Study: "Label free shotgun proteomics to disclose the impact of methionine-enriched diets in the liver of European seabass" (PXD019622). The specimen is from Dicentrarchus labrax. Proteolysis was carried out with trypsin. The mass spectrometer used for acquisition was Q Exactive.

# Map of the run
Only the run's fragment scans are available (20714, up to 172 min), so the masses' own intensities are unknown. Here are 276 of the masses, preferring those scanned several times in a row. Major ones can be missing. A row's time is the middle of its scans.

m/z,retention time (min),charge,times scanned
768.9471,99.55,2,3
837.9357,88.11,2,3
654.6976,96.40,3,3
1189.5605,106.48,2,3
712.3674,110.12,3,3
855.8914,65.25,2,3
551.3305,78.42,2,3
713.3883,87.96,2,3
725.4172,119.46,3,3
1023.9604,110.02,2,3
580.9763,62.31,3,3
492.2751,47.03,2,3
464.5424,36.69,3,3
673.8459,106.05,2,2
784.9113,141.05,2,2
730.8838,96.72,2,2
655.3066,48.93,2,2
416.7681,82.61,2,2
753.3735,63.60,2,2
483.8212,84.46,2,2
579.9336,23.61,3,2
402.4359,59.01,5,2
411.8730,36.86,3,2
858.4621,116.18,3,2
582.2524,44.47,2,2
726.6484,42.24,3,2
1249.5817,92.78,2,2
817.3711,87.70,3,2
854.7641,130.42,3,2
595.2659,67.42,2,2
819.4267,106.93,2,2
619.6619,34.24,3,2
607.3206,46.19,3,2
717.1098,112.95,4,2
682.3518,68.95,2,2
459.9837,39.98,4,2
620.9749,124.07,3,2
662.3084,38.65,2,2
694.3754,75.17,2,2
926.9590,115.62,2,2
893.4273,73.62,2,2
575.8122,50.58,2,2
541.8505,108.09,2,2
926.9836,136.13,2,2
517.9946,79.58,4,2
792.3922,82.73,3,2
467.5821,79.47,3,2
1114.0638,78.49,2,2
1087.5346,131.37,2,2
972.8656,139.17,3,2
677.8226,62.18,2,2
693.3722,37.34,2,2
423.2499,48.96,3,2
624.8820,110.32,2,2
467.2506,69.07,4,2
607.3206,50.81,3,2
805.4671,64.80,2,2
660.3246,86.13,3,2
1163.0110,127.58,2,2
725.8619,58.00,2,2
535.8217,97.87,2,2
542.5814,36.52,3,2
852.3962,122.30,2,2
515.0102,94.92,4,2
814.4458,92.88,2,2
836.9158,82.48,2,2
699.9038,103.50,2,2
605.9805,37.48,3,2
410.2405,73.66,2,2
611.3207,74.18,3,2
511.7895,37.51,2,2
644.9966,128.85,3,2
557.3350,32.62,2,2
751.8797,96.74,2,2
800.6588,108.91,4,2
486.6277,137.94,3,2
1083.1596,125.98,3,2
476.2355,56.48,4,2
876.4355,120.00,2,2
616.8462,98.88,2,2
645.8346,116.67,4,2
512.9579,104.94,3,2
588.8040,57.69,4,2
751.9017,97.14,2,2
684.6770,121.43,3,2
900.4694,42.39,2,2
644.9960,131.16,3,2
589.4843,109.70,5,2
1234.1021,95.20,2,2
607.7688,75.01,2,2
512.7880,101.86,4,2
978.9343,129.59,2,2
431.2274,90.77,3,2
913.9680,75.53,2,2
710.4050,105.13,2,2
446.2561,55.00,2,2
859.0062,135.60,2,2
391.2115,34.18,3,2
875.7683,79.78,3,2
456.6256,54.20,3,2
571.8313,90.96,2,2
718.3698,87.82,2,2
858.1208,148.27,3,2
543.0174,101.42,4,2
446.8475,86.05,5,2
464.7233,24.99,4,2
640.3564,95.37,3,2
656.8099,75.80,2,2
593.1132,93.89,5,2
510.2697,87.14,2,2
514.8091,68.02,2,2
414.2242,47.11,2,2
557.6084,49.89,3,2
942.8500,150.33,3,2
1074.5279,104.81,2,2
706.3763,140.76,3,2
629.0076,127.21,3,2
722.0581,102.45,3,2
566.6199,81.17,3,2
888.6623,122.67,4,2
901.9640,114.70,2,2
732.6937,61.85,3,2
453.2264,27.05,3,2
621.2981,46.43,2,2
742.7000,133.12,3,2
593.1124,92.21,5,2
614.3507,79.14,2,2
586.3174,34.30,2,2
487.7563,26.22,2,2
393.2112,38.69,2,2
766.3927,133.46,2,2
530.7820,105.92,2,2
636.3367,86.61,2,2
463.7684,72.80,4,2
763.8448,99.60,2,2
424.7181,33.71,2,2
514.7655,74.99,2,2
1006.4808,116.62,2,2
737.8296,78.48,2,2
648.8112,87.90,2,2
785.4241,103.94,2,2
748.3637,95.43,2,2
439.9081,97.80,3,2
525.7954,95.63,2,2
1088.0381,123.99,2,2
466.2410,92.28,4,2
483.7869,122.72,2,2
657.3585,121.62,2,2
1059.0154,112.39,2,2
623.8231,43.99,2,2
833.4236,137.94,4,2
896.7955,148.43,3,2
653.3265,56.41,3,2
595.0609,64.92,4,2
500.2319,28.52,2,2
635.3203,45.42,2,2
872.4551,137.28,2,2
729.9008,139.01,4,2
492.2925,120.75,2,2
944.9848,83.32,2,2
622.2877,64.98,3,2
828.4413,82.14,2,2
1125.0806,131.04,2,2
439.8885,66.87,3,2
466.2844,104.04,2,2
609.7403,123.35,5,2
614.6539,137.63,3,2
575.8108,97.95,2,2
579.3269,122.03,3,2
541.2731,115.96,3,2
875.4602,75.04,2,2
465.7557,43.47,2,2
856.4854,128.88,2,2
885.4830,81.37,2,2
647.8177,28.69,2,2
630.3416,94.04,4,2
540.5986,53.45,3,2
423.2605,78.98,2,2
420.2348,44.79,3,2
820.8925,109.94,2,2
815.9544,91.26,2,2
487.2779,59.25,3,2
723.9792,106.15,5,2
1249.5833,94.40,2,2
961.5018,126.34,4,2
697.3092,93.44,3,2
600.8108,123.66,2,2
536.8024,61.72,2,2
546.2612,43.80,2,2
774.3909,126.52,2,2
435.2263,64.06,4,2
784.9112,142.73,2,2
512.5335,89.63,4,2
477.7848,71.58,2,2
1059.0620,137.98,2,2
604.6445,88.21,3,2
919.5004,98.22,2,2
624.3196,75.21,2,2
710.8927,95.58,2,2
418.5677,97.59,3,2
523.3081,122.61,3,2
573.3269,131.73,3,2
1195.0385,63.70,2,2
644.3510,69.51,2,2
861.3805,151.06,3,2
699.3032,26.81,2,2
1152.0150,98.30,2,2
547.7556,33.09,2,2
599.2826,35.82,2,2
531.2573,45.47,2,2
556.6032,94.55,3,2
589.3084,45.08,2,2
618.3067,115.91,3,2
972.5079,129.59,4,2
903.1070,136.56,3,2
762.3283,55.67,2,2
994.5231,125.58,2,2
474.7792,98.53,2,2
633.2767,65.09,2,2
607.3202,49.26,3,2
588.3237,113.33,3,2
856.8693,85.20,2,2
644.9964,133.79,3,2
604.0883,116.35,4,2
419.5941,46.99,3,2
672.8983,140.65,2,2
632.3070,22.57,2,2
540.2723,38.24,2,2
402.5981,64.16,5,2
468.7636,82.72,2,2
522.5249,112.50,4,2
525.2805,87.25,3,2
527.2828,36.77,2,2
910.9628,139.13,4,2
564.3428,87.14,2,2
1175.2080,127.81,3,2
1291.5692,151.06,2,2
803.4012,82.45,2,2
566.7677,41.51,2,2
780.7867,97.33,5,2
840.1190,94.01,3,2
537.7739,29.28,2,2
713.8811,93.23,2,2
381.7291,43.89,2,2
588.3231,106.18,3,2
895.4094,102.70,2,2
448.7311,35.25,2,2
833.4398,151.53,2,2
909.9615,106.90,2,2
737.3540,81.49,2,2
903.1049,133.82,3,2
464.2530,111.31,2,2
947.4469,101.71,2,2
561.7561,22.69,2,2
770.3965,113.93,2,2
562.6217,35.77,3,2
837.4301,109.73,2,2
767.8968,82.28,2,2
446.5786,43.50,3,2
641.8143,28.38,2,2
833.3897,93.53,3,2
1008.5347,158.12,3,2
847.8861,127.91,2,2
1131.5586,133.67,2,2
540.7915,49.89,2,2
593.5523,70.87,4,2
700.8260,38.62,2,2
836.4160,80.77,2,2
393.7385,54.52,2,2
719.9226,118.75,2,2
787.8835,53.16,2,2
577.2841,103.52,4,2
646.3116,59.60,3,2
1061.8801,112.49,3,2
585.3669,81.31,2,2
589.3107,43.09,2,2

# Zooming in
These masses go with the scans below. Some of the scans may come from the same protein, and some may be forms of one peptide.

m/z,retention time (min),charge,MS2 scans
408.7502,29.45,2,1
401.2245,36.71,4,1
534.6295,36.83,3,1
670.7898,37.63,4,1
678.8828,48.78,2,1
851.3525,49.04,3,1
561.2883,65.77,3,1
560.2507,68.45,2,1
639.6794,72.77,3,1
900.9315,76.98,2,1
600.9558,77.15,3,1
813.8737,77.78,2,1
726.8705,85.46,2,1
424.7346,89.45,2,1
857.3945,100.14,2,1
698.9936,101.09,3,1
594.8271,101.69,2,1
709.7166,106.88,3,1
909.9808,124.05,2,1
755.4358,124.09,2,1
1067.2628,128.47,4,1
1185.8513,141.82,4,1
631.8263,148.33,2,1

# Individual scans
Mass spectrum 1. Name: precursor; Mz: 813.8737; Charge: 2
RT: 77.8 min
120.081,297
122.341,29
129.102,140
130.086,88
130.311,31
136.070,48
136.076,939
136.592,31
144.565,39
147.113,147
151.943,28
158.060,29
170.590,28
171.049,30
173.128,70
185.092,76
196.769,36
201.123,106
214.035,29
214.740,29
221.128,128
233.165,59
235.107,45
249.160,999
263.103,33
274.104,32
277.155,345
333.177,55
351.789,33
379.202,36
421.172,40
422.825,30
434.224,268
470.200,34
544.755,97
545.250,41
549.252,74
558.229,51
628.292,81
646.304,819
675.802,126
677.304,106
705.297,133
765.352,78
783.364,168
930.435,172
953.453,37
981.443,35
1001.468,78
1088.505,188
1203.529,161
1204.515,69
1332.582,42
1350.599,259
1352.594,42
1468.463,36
Marked peaks: 147.113 (y1+), 333.177 (y3+), 434.224 (y4+), 549.252 (y5+), 646.304 (y6+), 783.364 (y7+), 930.435 (y8+), 1001.468 (y9+), 1088.505 (y10+), 544.755 (y10++), 1203.529 (y11+), 1350.599 (y12+), 675.802 (y12++), 277.155 (b2+), 981.443 (b8+), 129.102 (y1-H2O+), 130.086 (y1-NH3+), 628.292 (y6-H2O+), 765.352 (y7-H2O+), 1332.582 (y12-H2O+), 249.160 (a2+), 953.453 (a8+), 235.107 (internal FD-CO), 263.103 (internal FD), 274.104 (internal DSA), 421.172 (internal FDSA), 120.081 (imm F), 136.076 (imm Y)
Candidate sequences:
1. YIFDSAFHPDTGEK: confident, 99%

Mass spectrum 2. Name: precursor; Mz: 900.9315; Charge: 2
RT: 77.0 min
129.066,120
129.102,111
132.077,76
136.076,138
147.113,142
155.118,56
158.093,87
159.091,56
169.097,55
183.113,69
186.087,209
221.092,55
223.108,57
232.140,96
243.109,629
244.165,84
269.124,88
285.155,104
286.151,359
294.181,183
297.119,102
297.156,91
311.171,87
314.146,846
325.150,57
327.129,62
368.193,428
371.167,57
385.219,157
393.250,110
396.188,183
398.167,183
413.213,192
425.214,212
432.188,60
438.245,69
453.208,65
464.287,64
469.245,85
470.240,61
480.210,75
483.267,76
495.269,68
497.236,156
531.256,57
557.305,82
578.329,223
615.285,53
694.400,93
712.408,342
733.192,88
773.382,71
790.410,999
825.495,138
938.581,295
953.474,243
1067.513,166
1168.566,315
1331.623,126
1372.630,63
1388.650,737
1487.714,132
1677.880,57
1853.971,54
Marked peaks: 147.113 (y1+), 294.181 (y2+), 393.250 (y3+), 464.287 (y4+), 578.329 (y5+), 790.410 (y7+), 953.474 (y8+), 1067.513 (y9+), 1168.566 (y10+), 1331.623 (y11+), 1388.650 (y12+), 1487.714 (y13+), 129.066 (b2+), 243.109 (b3+), 314.146 (b4+), 413.213 (b5+), 470.240 (b6+), 129.102 (y1-H2O+), 773.382 (y7-NH3+), 297.119 (b4-NH3+), 396.188 (b5-NH3+), 453.208 (b6-NH3+), 615.285 (b7-H2O+), 286.151 (a4+), 385.219 (a5+), 158.093 (internal AN-CO), 186.087 (internal AN), 221.092 (internal GY), 285.155 (internal NAV), 327.129 (internal PDN), 398.167 (internal PDNA), 497.236 (internal PDNAV), 136.076 (imm Y)
Candidate sequences:
1. GANAVGYTNYPDNAVFK: confident, 99%

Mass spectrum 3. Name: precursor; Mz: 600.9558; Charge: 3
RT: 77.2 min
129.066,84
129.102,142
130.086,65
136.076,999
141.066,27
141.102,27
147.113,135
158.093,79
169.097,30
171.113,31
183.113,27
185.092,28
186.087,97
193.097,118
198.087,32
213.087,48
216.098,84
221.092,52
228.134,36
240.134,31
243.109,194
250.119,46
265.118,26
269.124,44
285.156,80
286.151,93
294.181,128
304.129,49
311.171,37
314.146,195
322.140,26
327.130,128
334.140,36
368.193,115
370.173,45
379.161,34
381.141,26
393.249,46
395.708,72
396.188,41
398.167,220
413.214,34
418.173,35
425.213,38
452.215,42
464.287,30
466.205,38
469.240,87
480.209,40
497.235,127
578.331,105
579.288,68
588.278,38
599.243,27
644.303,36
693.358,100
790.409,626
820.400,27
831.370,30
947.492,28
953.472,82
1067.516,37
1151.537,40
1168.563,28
The same neutral mass as scan 2, at another charge and at about the same time. The peaks in common include scan 2's y2+, y3+, y4+, y5+, y7+, y8+, y9+ and y10+.
Marked peaks: 147.113 (y1+), 294.181 (y2+), 393.249 (y3+), 464.287 (y4+), 578.331 (y5+), 693.358 (y6+), 790.409 (y7+), 395.708 (y7++), 953.472 (y8+), 1067.516 (y9+), 1168.563 (y10+), 129.066 (b2+), 243.109 (b3+), 314.146 (b4+), 413.214 (b5+), 129.102 (y1-H2O+), 130.086 (y1-NH3+), 1151.537 (y10-NH3+), 396.188 (b5-NH3+), 831.370 (b9-NH3+), 286.151 (a4+), 158.093 (internal AN-CO), 171.113 (internal AV), 185.092 (internal PD-CO), 186.087 (internal AN), 193.097 (internal GY-CO), 198.087 (internal TN-H2O), 213.087 (internal PD), 216.098 (internal TN), 221.092 (internal GY), 228.134 (internal AVG), 265.118 (internal YT), 285.156 (internal NAV), 304.129 (internal GYT-H2O), 322.140 (internal GYT), 327.130 (internal PDN), 379.161 (internal YTN), 398.167 (internal PDNA), 497.235 (internal PDNAV), 644.303 (internal PDNAVF), 136.076 (imm Y)
Candidate sequences:
1. GANAVGYTNYPDNAVFK: confident, 99%

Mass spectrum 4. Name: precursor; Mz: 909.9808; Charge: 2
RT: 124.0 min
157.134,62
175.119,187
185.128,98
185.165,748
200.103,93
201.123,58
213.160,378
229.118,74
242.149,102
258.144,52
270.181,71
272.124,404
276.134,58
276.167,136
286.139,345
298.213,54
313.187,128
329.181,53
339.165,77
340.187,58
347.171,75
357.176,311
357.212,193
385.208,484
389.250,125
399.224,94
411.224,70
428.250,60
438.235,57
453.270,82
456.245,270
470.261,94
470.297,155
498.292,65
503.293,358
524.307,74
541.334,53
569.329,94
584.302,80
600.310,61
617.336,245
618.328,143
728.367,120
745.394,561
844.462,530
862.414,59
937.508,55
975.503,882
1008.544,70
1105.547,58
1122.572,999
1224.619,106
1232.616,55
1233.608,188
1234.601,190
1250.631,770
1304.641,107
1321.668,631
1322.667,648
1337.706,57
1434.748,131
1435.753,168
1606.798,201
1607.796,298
Marked peaks: 175.119 (y1+), 276.167 (y2+), 389.250 (y3+), 503.293 (y4+), 617.336 (y5+), 745.394 (y6+), 1122.572 (y9+), 1250.631 (y10+), 1321.668 (y11+), 1434.748 (y12+), 1606.798 (y14+), 213.160 (b2+), 270.181 (b3+), 385.208 (b4+), 498.292 (b5+), 569.329 (b6+), 844.462 (b8+), 975.503 (b9+), 600.310 (y5-NH3+), 728.367 (y6-NH3+), 1105.547 (y9-NH3+), 1232.616 (y10-H2O+), 1233.608 (y10-NH3+), 1304.641 (y11-NH3+), 185.165 (a2+), 357.212 (a4+), 470.297 (a5+), 541.334 (a6+), 157.134 (internal LA-CO), 185.128 (internal LA), 200.103 (internal AQ), 201.123 (internal DL-CO), 229.118 (internal DL), 272.124 (internal VGD), 276.134 (internal QF), 286.139 (internal GDL), 313.187 (internal LAQ), 329.181 (internal NLT), 347.171 (internal AQF), 357.176 (internal GDLA), 1234.601 (y10-NH3+ isotope), 1322.667 (y11+ isotope), 1435.753 (y12+ isotope), 1607.796 (y14+ isotope)
Candidate sequences:
1. IVGDLAQFMVQNNLTR: confident, 99%

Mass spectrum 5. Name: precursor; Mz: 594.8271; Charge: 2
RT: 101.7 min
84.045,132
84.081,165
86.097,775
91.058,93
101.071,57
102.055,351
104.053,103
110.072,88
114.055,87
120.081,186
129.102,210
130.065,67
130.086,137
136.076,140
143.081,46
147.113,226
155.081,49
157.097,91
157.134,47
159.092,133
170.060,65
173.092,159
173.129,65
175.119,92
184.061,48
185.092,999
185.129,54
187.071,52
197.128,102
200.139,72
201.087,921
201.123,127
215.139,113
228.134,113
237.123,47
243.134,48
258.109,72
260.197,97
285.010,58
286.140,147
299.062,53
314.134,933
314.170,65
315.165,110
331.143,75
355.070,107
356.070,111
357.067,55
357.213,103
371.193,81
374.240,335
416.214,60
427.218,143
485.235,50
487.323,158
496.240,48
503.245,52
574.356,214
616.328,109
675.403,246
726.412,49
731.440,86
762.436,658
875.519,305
Marked peaks: 147.113 (y1+), 260.197 (y2+), 374.240 (y3+), 487.323 (y4+), 574.356 (y5+), 675.403 (y6+), 762.436 (y7+), 875.519 (y8+), 114.055 (b1+), 185.092 (b2+), 314.134 (b3+), 427.218 (b4+), 129.102 (y1-H2O+), 130.086 (y1-NH3+), 357.213 (y3-NH3+), 496.240 (b5-H2O+), 157.097 (a2+), 286.140 (a3+), 173.092 (internal AE-CO), 173.129 (internal LS-CO), 200.139 (internal IN-CO), 201.087 (internal AE), 201.123 (internal LS), 215.139 (internal EL-CO), 228.134 (internal IN), 243.134 (internal EL), 314.170 (internal AEL), 315.165 (internal SIN), 416.214 (internal TSIN), 84.045 (imm E-H2O), 84.081 (imm K-NH3), 86.097 (imm L/I), 102.055 (imm E)
Candidate sequences:
1. [Acetyl]-AAELSTSINIK: confident, 99%

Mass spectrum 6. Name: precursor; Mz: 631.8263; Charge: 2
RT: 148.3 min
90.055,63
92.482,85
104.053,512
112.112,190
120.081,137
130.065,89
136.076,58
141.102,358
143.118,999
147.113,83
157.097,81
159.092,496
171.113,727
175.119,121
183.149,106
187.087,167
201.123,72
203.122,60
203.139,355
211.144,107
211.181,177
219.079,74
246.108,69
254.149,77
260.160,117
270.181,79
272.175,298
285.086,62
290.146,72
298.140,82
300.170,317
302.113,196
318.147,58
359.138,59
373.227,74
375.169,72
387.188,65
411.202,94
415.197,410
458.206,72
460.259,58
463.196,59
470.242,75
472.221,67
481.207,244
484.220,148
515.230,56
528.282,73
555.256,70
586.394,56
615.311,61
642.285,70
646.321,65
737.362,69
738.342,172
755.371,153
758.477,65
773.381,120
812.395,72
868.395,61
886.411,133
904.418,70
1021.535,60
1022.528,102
Marked peaks: 90.055 (y1+), 203.139 (y2+), 260.160 (y3+), 300.170 (b2+), 415.197 (b3+), 528.282 (b4+), 615.311 (b5+), 773.381 (b7+), 904.418 (b8+), 755.371 (b7-H2O+), 886.411 (b8-H2O+), 272.175 (a2+), 246.108 (internal SAS), 270.181 (internal VGL), 318.147 (internal SMV), 375.169 (internal SMVG), 387.188 (internal DLSA), 104.053 (imm M), 159.092 (imm W)
Candidate sequences:
1. LWDLSASMVGLA: confident, 99%

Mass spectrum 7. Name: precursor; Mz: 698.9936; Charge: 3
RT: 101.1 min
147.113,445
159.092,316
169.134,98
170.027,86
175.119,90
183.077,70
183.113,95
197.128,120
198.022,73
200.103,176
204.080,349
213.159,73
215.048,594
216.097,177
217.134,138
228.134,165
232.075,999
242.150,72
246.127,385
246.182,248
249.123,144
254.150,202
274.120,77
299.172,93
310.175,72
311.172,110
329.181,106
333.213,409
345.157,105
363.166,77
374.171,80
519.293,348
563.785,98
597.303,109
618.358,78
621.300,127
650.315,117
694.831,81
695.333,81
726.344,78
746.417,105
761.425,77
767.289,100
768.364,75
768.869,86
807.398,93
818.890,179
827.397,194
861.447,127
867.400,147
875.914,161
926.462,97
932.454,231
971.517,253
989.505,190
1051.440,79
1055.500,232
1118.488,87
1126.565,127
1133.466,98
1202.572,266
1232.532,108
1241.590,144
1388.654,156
Marked peaks: 147.113 (y1+), 246.182 (y2+), 333.213 (y3+), 519.293 (y4+), 618.358 (y5+), 746.417 (y6+), 861.447 (y7+), 989.505 (y8+), 1126.565 (y9+), 563.785 (y9++), 1241.590 (y10+), 621.300 (y10++), 1388.654 (y11+), 694.831 (y11++), 768.364 (y12++), 818.890 (y13++), 875.914 (y14++), 932.454 (y15++), 232.075 (b2+), 345.157 (b3+), 867.400 (y14-NH3++), 204.080 (a2+), 216.097 (internal NT), 228.134 (internal IN), 246.127 (internal C[Carbamidomethyl]I-CO), 249.123 (internal TF), 274.120 (internal C[Carbamidomethyl]I), 311.172 (internal INT-H2O), 329.181 (internal INT), 363.166 (internal NTF), 159.092 (imm W), 695.333 (y11++ isotope), 768.869 (y12++ isotope)
Candidate sequences:
1. AC[Carbamidomethyl]INTFFDHQDQVWSVK: confident, 99%
Apparently also in the isolation window: VPFEVTETWYK/2 at m/z 699.85, with 197.128 (b2+), 310.175 (y2+), 597.303 (y4+), 726.344 (y5+), 827.397 (y6+), 926.462 (y7+), 1055.500 (y8+), 1202.572 (y9+)

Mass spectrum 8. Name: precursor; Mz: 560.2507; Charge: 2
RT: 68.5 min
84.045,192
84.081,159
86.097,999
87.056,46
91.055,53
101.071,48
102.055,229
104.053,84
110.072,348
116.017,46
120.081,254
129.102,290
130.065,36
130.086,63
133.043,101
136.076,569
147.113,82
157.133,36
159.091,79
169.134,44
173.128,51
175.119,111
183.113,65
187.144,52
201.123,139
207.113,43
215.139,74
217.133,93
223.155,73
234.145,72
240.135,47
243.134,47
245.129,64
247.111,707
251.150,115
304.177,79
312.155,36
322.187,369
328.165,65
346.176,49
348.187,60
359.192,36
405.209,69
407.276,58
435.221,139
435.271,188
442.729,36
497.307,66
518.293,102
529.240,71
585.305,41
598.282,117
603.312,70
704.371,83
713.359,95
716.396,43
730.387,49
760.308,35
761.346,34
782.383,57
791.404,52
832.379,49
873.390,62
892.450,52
Marked peaks: 247.111 (y2+), 322.187 (b3+), 435.271 (b4+), 713.359 (b6+), 873.390 (b7+), 304.177 (b3-H2O+), 157.133 (a2+), 407.276 (a4+), 223.155 (internal IH-CO), 251.150 (internal IH), 529.240 (internal HIYD), 86.097 (imm L/I), 104.053 (imm M), 110.072 (imm H), 133.043 (imm C(cam)), 136.076 (imm Y)
Candidate sequences:
1. AIHIYDC[Carbamidomethyl]PM: fairly confident, 95%

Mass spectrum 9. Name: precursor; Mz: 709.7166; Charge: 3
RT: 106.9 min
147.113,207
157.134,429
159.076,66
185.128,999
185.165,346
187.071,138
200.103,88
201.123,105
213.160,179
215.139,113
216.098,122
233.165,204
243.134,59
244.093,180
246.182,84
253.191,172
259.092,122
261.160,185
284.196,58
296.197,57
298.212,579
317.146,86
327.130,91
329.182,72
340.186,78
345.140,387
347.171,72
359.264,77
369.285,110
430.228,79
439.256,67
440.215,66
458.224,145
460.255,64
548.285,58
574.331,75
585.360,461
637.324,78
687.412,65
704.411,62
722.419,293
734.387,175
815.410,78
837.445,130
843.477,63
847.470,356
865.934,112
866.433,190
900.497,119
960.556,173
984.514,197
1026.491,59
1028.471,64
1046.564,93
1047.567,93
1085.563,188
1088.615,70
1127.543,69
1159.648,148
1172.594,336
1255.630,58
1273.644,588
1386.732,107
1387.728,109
Marked peaks: 147.113 (y1+), 246.182 (y2+), 359.264 (y3+), 585.360 (y5+), 722.419 (y6+), 837.445 (y7+), 984.514 (y8+), 1085.563 (y9+), 1172.594 (y10+), 1273.644 (y11+), 637.324 (y11++), 1386.732 (y12+), 815.410 (y15++), 865.934 (y16++), 185.128 (b2+), 298.212 (b3+), 704.411 (y6-H2O+), 1255.630 (y11-H2O+), 157.134 (a2+), 159.076 (internal TG), 185.165 (internal LV-CO), 187.071 (internal GE), 201.123 (internal VT), 213.160 (internal LV), 215.139 (internal IT), 216.098 (internal TGG), 243.134 (internal EI), 244.093 (internal GGE), 284.196 (internal ALV), 340.186 (internal PEL), 345.140 (internal TGGE), 439.256 (internal PELV), 866.433 (y16++ isotope), 1387.728 (y12+ isotope)
Candidate sequences:
1. LALVTGGEITSTFDHPELVK: confident, 99%
Apparently also in the isolation window: IFAQIISVC[Carbamidomethyl]VAAK/2 at m/z 710.41, with 261.160 (b2+), 460.255 (b4+), 548.285 (y5+), 734.387 (y7+), 847.470 (y8+), 960.556 (y9+), 1088.615 (y10+), 1159.648 (y11+)

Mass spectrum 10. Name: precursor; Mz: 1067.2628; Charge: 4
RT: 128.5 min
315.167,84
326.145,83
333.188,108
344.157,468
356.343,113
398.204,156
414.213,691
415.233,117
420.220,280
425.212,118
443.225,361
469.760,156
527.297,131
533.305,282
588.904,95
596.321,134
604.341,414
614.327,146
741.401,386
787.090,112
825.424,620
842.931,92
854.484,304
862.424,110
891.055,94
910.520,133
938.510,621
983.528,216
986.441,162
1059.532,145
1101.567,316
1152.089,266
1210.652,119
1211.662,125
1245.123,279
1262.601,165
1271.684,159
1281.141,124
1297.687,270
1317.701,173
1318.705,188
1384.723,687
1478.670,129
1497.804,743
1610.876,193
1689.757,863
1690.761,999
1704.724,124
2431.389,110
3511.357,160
Marked peaks: 333.188 (y3+), 420.220 (y4+), 533.305 (y5+), 604.341 (y6+), 741.401 (y7+), 854.484 (y8+), 983.528 (y9+), 1210.652 (y11+), 1297.687 (y12+), 1384.723 (y13+), 1497.804 (y14+), 1610.876 (y15+), 414.213 (b3+), 527.297 (b4+), 614.327 (b5+), 825.424 (b7+), 938.510 (b8+), 469.760 (b8++), 1101.567 (b9+), 1478.670 (b12+), 596.321 (b5-H2O+), 1689.757 (b15-H2O+), 910.520 (a8+), 315.167 (internal SNL), 1211.662 (y11+ isotope), 1690.761 (b15-H2O+ isotope)
Candidate sequences:
1. IHYISPNIYC[Carbamidomethyl]C[Carbamidomethyl]GAGTAADTEMTTQIISSNLELHALSTGR: confident, 99%

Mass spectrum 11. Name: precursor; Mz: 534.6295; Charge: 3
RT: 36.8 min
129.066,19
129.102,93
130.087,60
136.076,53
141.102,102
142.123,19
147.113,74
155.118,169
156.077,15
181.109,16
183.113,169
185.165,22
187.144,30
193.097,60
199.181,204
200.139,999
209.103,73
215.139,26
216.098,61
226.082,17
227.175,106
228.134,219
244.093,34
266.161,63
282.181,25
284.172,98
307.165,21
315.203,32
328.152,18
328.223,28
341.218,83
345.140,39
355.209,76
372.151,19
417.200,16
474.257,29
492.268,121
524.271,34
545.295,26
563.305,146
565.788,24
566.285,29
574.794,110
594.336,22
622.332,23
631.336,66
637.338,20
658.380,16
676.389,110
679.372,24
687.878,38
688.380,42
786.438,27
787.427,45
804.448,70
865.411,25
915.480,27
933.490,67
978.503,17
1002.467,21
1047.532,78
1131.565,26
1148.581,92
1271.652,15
Marked peaks: 147.113 (y1+), 284.172 (y2+), 355.209 (y3+), 492.268 (y4+), 563.305 (y5+), 676.389 (y6+), 804.448 (y7+), 933.490 (y8+), 1047.532 (y9+), 524.271 (y9++), 1148.581 (y10+), 574.794 (y10++), 631.336 (y11++), 687.878 (y12++), 228.134 (b2+), 341.218 (b3+), 129.102 (y1-H2O+), 130.087 (y1-NH3+), 266.161 (y2-H2O+), 474.257 (y4-H2O+), 787.427 (y7-NH3+), 915.480 (y8-H2O+), 1131.565 (y10-NH3+), 565.788 (y10-H2O++), 566.285 (y10-NH3++), 622.332 (y11-H2O++), 679.372 (y12-NH3++), 200.139 (a2+), 181.109 (internal AH-CO), 187.144 (internal LT-CO), 199.181 (internal IL-CO), 209.103 (internal AH), 215.139 (internal LT), 216.098 (internal TN), 226.082 (internal NE-H2O), 227.175 (internal IL), 244.093 (internal NE), 328.223 (internal LLT), 345.140 (internal TNE), 372.151 (internal NEQ), 417.200 (internal AHAH), 688.380 (y12++ isotope)
Candidate sequences:
1. NILLTNEQLAHAHK: confident, 99%

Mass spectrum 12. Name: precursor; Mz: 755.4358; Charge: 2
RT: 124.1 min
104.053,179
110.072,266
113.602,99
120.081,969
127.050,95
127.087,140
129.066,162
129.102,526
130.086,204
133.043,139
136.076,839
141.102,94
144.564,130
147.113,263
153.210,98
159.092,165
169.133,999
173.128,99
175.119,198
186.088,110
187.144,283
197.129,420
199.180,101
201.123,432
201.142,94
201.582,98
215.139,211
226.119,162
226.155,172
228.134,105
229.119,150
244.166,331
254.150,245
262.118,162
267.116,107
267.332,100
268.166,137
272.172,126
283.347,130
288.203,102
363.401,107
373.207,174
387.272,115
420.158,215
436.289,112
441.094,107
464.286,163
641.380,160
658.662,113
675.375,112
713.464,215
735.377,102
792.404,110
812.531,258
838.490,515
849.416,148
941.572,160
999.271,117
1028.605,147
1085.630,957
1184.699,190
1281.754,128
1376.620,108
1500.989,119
Marked peaks: 175.119 (y1+), 288.203 (y2+), 387.272 (y3+), 713.464 (y6+), 812.531 (y7+), 941.572 (y8+), 1028.605 (y9+), 1085.630 (y10+), 1184.699 (y11+), 1281.754 (y12+), 641.380 (y12++), 229.119 (b2+), 201.123 (a2+), 254.150 (internal PVG)
Candidate sequences:
1. DLPVGSEVNVLVLR: confident, 99%

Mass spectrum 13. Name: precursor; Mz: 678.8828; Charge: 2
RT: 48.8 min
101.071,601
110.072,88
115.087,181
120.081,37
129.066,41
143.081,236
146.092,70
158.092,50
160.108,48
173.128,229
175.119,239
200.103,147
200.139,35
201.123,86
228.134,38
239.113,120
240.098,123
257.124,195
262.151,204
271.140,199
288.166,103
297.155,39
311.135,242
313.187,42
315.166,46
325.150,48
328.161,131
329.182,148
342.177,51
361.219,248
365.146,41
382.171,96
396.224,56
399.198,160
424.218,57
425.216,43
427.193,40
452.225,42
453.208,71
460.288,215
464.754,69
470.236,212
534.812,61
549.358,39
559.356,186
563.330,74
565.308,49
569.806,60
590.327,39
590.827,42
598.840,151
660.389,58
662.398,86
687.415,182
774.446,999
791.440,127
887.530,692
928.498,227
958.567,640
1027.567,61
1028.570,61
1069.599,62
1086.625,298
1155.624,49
Marked peaks: 175.119 (y1+), 262.151 (y2+), 361.219 (y3+), 460.288 (y4+), 559.356 (y5+), 687.415 (y6+), 774.446 (y7+), 887.530 (y8+), 958.567 (y9+), 1086.625 (y10+), 143.081 (b2+), 271.140 (b3+), 399.198 (b4+), 470.236 (b5+), 158.092 (y1-NH3+), 1069.599 (y10-NH3+), 534.812 (y10-H2O++), 598.840 (y11-H2O++), 382.171 (b4-NH3+), 452.225 (b5-H2O+), 453.208 (b5-NH3+), 565.308 (b6-H2O+), 115.087 (a2+), 173.128 (internal IS-CO), 200.103 (internal AQ), 200.139 (internal QV-CO), 201.123 (internal IS), 228.134 (internal QV), 257.124 (internal QQ), 297.155 (internal SQV-H2O), 313.187 (internal QAI), 315.166 (internal SQV), 328.161 (internal AQQ), 329.182 (internal ISQ), 101.071 (imm Q)
Candidate sequences:
1. AAQQAISQVVVSR: confident, 99%

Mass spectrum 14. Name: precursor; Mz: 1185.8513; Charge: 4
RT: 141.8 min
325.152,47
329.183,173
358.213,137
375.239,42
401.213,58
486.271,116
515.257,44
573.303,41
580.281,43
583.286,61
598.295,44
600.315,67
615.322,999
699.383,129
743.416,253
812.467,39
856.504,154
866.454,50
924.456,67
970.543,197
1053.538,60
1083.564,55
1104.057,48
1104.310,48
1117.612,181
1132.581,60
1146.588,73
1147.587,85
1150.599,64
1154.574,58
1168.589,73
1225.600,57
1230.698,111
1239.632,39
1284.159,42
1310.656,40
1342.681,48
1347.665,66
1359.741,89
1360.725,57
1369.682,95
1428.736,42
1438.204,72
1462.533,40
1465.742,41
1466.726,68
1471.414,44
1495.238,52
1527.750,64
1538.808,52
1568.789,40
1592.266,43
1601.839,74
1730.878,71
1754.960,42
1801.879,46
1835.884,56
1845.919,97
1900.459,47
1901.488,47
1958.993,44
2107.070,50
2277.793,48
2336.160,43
Marked peaks: 615.322 (y5+), 743.416 (y6+), 856.504 (y7+), 970.543 (y8+), 1117.612 (y9+), 1230.698 (y10+), 1359.741 (y11+), 1601.839 (y13+), 1730.878 (y14+), 1845.919 (y15+), 1958.993 (y16+), 1053.538 (y17++), 1225.600 (y20++), 1471.414 (y37+++), 329.183 (b3+), 573.303 (b5+), 598.295 (y5-NH3+), 358.213 (internal IPF), 486.271 (internal PFLQ), 600.315 (internal PFLQN), 699.383 (internal PFLQNV)
Candidate sequences:
1. TNIPFLQNVLSNHQFLHSTVDTQFIDENQELFNLKPTQNR: fairly confident, 90%

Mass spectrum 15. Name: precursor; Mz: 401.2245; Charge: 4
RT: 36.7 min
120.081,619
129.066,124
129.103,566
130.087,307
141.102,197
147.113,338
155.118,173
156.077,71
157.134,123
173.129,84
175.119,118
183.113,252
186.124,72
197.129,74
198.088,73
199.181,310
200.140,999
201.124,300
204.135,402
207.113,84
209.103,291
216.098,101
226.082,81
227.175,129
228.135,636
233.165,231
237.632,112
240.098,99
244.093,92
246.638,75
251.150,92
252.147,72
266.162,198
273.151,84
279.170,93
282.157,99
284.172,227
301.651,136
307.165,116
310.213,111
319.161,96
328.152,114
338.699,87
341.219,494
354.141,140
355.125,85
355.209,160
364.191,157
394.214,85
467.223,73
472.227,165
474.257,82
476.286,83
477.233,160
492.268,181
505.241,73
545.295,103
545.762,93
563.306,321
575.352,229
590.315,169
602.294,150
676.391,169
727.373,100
The same neutral mass as scan 11, at another charge and at about the same time. Recurring here: that scan's b2+, b3+, y1+, y2+, y3+, y4+, y5+ and y6+.
Marked peaks: 147.113 (y1+), 284.172 (y2+), 355.209 (y3+), 492.268 (y4+), 246.638 (y4++), 563.306 (y5+), 282.157 (y5++), 676.391 (y6+), 338.699 (y6++), 228.135 (b2+), 341.219 (b3+), 129.103 (y1-H2O+), 130.087 (y1-NH3+), 266.162 (y2-H2O+), 474.257 (y4-H2O+), 394.214 (y7-NH3++), 200.140 (a2+)
Candidate sequences:
1. NILLTNEQLAHAHK: confident, 99%
Apparently also in the isolation window: LFSEHLSADGK/3 at m/z 401.87, with 204.135 (y2+), 319.161 (y3+), 477.233 (b4+), 590.315 (y6+), 727.373 (y7+)

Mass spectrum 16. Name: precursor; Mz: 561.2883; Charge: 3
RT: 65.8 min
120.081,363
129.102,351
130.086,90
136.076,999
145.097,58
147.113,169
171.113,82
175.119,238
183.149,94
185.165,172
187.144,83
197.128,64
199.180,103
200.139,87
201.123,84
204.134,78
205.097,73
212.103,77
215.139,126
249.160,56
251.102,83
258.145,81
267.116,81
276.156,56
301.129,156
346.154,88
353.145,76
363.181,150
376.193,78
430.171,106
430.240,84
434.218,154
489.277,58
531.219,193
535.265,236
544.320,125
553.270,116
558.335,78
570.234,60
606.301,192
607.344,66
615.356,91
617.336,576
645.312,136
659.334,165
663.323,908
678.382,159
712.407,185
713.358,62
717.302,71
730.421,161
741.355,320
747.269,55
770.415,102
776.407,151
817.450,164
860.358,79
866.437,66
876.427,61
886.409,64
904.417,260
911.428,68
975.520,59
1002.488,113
Marked peaks: none
Candidate sequences: no confident match
A peptide near this m/z would explain some peaks: FGTSLGALSGGR/2 at m/z 561.80, with 175.119 (y1+), 205.097 (b2+), 376.193 (y4+), 489.277 (y5+), 617.336 (y7+), 730.421 (y8+), 817.450 (y9+), 975.520 (y11+)

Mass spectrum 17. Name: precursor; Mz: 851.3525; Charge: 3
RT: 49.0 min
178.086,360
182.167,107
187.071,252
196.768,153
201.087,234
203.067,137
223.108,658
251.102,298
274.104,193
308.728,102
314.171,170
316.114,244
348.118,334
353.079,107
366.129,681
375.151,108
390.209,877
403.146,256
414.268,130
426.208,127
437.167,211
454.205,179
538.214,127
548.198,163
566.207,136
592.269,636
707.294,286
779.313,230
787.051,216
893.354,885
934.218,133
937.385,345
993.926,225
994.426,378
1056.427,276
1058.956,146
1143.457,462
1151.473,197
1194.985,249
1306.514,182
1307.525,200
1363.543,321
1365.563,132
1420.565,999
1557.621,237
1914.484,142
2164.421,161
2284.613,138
Marked peaks: 390.209 (y4+), 592.269 (y6+), 707.294 (y7+), 893.354 (y9+), 1056.427 (y10+), 1143.457 (y11+), 1306.514 (y12+), 1363.543 (y13+), 1420.565 (y14+), 1557.621 (y15+), 779.313 (y15++), 937.385 (y19++), 993.926 (y20++), 1151.473 (y23++), 1194.985 (y24++), 251.102 (b2+), 366.129 (b3+), 437.167 (b4+), 566.207 (b5+), 348.118 (b3-H2O+), 548.198 (b5-H2O+), 223.108 (a2+), 538.214 (a5+), 187.071 (internal DA), 201.087 (internal AE), 203.067 (internal SD), 274.104 (internal SDA), 314.171 (internal AEI), 316.114 (internal DAE), 403.146 (internal SDAE), 994.426 (y20++ isotope), 1307.525 (y12+ isotope)
Candidate sequences:
1. YSDAEIASSAHGGYSYGEDSDSGAR: confident, 99%

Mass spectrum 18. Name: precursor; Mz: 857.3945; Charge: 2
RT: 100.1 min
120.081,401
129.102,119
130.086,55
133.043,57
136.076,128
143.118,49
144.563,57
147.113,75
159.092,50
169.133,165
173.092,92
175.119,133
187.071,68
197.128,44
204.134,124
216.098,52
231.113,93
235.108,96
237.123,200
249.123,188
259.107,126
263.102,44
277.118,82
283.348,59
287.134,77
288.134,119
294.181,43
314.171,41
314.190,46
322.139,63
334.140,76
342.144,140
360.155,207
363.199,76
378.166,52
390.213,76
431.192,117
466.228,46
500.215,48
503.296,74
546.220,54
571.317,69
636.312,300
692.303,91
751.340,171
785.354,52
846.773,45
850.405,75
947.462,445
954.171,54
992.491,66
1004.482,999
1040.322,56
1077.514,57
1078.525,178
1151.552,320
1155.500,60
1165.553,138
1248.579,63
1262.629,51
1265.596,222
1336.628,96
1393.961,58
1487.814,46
Marked peaks: 175.119 (y1+), 363.199 (y3+), 636.312 (y5+), 751.340 (y6+), 850.405 (y7+), 947.462 (y8+), 1004.482 (y9+), 1151.552 (y10+), 1265.596 (y11+), 1336.628 (y12+), 277.118 (b2+), 378.166 (b3+), 259.107 (b2-H2O+), 360.155 (b3-H2O+), 431.192 (b4-H2O+), 546.220 (b5-NH3+), 692.303 (b6-H2O+), 249.123 (a2+), 169.133 (internal PV-CO), 173.092 (internal TA), 197.128 (internal PV), 287.134 (internal TAN), 120.081 (imm F), 133.043 (imm C(cam))
Candidate sequences:
1. EFTANFGPVDC[Carbamidomethyl]LSTR: fairly confident, 90%

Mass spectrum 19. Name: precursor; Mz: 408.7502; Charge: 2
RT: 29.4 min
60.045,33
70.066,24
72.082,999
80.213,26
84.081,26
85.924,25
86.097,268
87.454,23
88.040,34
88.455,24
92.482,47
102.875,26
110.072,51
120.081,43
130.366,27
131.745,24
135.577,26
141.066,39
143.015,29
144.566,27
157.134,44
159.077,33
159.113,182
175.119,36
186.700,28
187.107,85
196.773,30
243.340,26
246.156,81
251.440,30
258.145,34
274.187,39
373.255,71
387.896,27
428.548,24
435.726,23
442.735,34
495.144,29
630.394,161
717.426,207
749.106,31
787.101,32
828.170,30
Marked peaks: 175.119 (y1+), 274.187 (y2+), 373.255 (y3+), 630.394 (y6+), 717.426 (y7+), 187.107 (b2+), 258.145 (b3+), 159.113 (a2+), 141.066 (internal SA-H2O), 159.077 (internal SA), 60.045 (imm S), 72.082 (imm V)
Candidate sequences:
1. VSAVSVVR: confident, 99%

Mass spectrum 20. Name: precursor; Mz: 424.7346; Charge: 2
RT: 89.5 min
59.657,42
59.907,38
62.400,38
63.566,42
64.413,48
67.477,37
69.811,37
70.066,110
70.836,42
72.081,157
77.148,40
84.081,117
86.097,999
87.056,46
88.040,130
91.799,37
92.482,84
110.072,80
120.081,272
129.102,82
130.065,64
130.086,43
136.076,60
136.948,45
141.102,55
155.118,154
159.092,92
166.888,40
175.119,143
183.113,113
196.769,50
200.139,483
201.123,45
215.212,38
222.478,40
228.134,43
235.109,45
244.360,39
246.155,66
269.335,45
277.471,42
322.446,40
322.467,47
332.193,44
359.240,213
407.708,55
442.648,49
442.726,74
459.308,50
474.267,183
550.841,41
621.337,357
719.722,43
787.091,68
Marked peaks: 175.119 (y1+), 246.155 (y2+), 359.240 (y3+), 474.267 (y4+), 621.337 (y5+), 228.134 (b2+), 87.056 (a1+), 200.139 (a2+), 86.097 (imm L/I), 88.040 (imm D), 120.081 (imm F)
Candidate sequences:
1. NLFDLAR: confident, 99%

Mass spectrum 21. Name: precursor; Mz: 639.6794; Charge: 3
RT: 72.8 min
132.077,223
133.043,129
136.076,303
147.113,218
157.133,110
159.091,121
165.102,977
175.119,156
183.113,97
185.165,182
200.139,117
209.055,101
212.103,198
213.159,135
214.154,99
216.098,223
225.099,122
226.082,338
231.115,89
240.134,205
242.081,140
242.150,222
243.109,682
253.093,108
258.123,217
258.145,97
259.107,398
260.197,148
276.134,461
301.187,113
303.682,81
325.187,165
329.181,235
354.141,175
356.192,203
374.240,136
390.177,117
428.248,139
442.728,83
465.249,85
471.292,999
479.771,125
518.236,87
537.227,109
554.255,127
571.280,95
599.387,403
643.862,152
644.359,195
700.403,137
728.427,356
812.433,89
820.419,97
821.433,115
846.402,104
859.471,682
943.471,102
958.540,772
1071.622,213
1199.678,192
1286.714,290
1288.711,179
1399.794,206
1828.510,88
Marked peaks: 147.113 (y1+), 260.197 (y2+), 374.240 (y3+), 471.292 (y4+), 599.387 (y5+), 728.427 (y6+), 859.471 (y7+), 958.540 (y8+), 479.771 (y8++), 1071.622 (y9+), 1199.678 (y11+), 1286.714 (y12+), 643.862 (y12++), 1399.794 (y13+), 700.403 (y13++), 276.134 (b2+), 390.177 (b3+), 518.236 (b4+), 846.402 (b8+), 258.123 (b2-H2O+), 259.107 (b2-NH3+), 820.419 (b15-H2O++), 185.165 (internal IV-CO), 212.103 (internal PN), 213.159 (internal IV), 214.154 (internal QL-CO), 216.098 (internal SGA), 231.115 (internal VM), 240.134 (internal EK-H2O), 242.150 (internal QL), 243.109 (internal QN), 258.145 (internal EK), 325.187 (internal PNI), 329.181 (internal QLS), 356.192 (internal NQL), 644.359 (y12++ isotope)
Candidate sequences:
1. FQNQLSGAIVMEKPNIK: confident, 99%

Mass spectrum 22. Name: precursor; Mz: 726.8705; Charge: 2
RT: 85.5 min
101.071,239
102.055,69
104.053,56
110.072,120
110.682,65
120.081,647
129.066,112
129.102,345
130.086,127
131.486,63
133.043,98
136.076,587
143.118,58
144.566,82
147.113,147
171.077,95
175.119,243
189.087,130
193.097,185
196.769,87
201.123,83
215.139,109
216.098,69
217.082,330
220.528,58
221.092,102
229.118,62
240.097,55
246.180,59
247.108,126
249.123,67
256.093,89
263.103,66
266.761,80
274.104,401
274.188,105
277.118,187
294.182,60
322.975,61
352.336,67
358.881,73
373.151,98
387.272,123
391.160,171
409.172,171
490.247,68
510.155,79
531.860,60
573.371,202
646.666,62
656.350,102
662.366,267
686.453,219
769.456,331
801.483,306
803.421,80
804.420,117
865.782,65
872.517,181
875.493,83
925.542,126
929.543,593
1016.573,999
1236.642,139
Marked peaks: 175.119 (y1+), 274.188 (y2+), 387.272 (y3+), 573.371 (y5+), 686.453 (y6+), 801.483 (y7+), 872.517 (y8+), 929.543 (y9+), 1016.573 (y10+), 217.082 (b2+), 274.104 (b3+), 256.093 (b3-H2O+), 189.087 (a2+), 101.071 (internal GA-CO), 129.066 (internal GA), 193.097 (internal GY-CO), 201.123 (internal IS), 216.098 (internal SGA), 221.092 (internal GY), 229.118 (internal DI), 136.076 (imm Y)
Candidate sequences:
1. TDGYSGADISVIVR: confident, 99%

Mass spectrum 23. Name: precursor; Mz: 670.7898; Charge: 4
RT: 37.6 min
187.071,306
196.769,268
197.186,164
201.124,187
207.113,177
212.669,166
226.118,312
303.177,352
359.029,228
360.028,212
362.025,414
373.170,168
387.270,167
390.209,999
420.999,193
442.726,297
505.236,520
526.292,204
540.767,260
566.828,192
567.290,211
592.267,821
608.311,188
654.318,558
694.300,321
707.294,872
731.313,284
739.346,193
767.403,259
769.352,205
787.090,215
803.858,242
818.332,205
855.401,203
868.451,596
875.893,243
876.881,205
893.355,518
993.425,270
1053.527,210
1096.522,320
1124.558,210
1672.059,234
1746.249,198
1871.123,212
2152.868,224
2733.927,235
Relative to scan 17, the neutral mass is about 128.09 Da heavier. Shared peaks include scan 17's y4+, y6+, y7+ and y9+. Moved by the same mass: scan 17's b5+ to 694.300 (b6+ here).
Marked peaks: 303.177 (y3+), 390.209 (y4+), 505.236 (y5+), 592.267 (y6+), 707.294 (y7+), 893.355 (y9+), 694.300 (b6+), 769.352 (b15++), 818.332 (y8-H2O+), 803.858 (b16-H2O++)
Candidate sequences:
1. KYSDAEIASSAHGGYSYGEDSDSGAR: fairly confident, 90%

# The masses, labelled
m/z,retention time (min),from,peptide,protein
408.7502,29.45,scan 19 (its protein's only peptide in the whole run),VSAVSVVR,EF-hand domain-containing protein (A0A8C4FEA1) (rests on one peptide)
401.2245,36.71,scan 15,NILLTNEQLAHAHK,sfxn1
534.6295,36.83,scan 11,NILLTNEQLAHAHK,sfxn1
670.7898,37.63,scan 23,KYSDAEIASSAHGGYSYGEDSDSGAR,add1
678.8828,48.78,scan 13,AAQQAISQVVVSR,sfxn1
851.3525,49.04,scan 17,YSDAEIASSAHGGYSYGEDSDSGAR,add1
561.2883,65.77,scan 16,no label,-
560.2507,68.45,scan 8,AIHIYDC[Carbamidomethyl]PM,skic8
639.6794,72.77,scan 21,FQNQLSGAIVMEKPNIK,vps4b
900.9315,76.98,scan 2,GANAVGYTNYPDNAVFK,Pyruvate carboxylase (A0A8C4HME9)
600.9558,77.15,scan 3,GANAVGYTNYPDNAVFK,Pyruvate carboxylase (A0A8C4HME9)
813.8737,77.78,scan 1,YIFDSAFHPDTGEK,sfxn1
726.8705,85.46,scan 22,TDGYSGADISVIVR,vps4b
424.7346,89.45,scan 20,NLFDLAR,a variant or close relative of vps4b
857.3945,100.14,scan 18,EFTANFGPVDC[Carbamidomethyl]LSTR,Pyruvate carboxylase (A0A8C4HME9)
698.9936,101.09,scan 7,AC[Carbamidomethyl]INTFFDHQDQVWSVK,skic8
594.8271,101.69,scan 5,[Acetyl]-AAELSTSINIK,sfxn1
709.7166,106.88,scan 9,LALVTGGEITSTFDHPELVK,cct2
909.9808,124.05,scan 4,IVGDLAQFMVQNNLTR,Pyruvate carboxylase (A0A8C4HME9)
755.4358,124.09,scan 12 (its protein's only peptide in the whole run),DLPVGSEVNVLVLR,"Membrane-associated guanylate kinase, WW and PDZ domain-containing protein 3 (A0A8P4G2V8) (rests on one peptide)"
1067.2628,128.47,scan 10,IHYISPNIYC[Carbamidomethyl]C[Carbamidomethyl]GAGTAADTEMTTQIISSNLELHALSTGR,proteasome endopeptidase complex (A0A8C4EYI3)
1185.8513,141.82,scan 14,TNIPFLQNVLSNHQFLHSTVDTQFIDENQELFNLKPTQNR,Pyruvate carboxylase (A0A8C4HME9)
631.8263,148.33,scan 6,LWDLSASMVGLA,Retinol dehydrogenase 11 (A0A8C4I411)

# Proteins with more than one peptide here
- Scans 1, 5, 11, 13 and 15: 4 peptides of Sidoreflexin (sfxn1, A0A8C4H7X4). These scans cover residues 37-47, 71-84, 108-121 and 256-268 of its 357 residues.
- Scans 2, 3, 4, 14 and 18: 4 peptides of Pyruvate carboxylase (LOC127379184, A0A8C4HME9). These scans cover residues 475-514, 663-679, 931-946 and 1040-1054 of its 1197 residues.
- Scans 7 and 8: 2 peptides of Superkiller complex protein 8 (skic8, A0A8C4IHG8). These scans cover residues 265-281 and 297-305 of its 305 residues.
- Scans 17 and 23: 2 peptides of Alpha-adducin (add1, A0A8P4FZW2). These scans cover residues 405-430 of its 836 residues.
- Scans 20, 21 and 22: 3 peptides of vesicle-fusing ATPase (vps4b, A0A8C4EU96) or of its close relatives.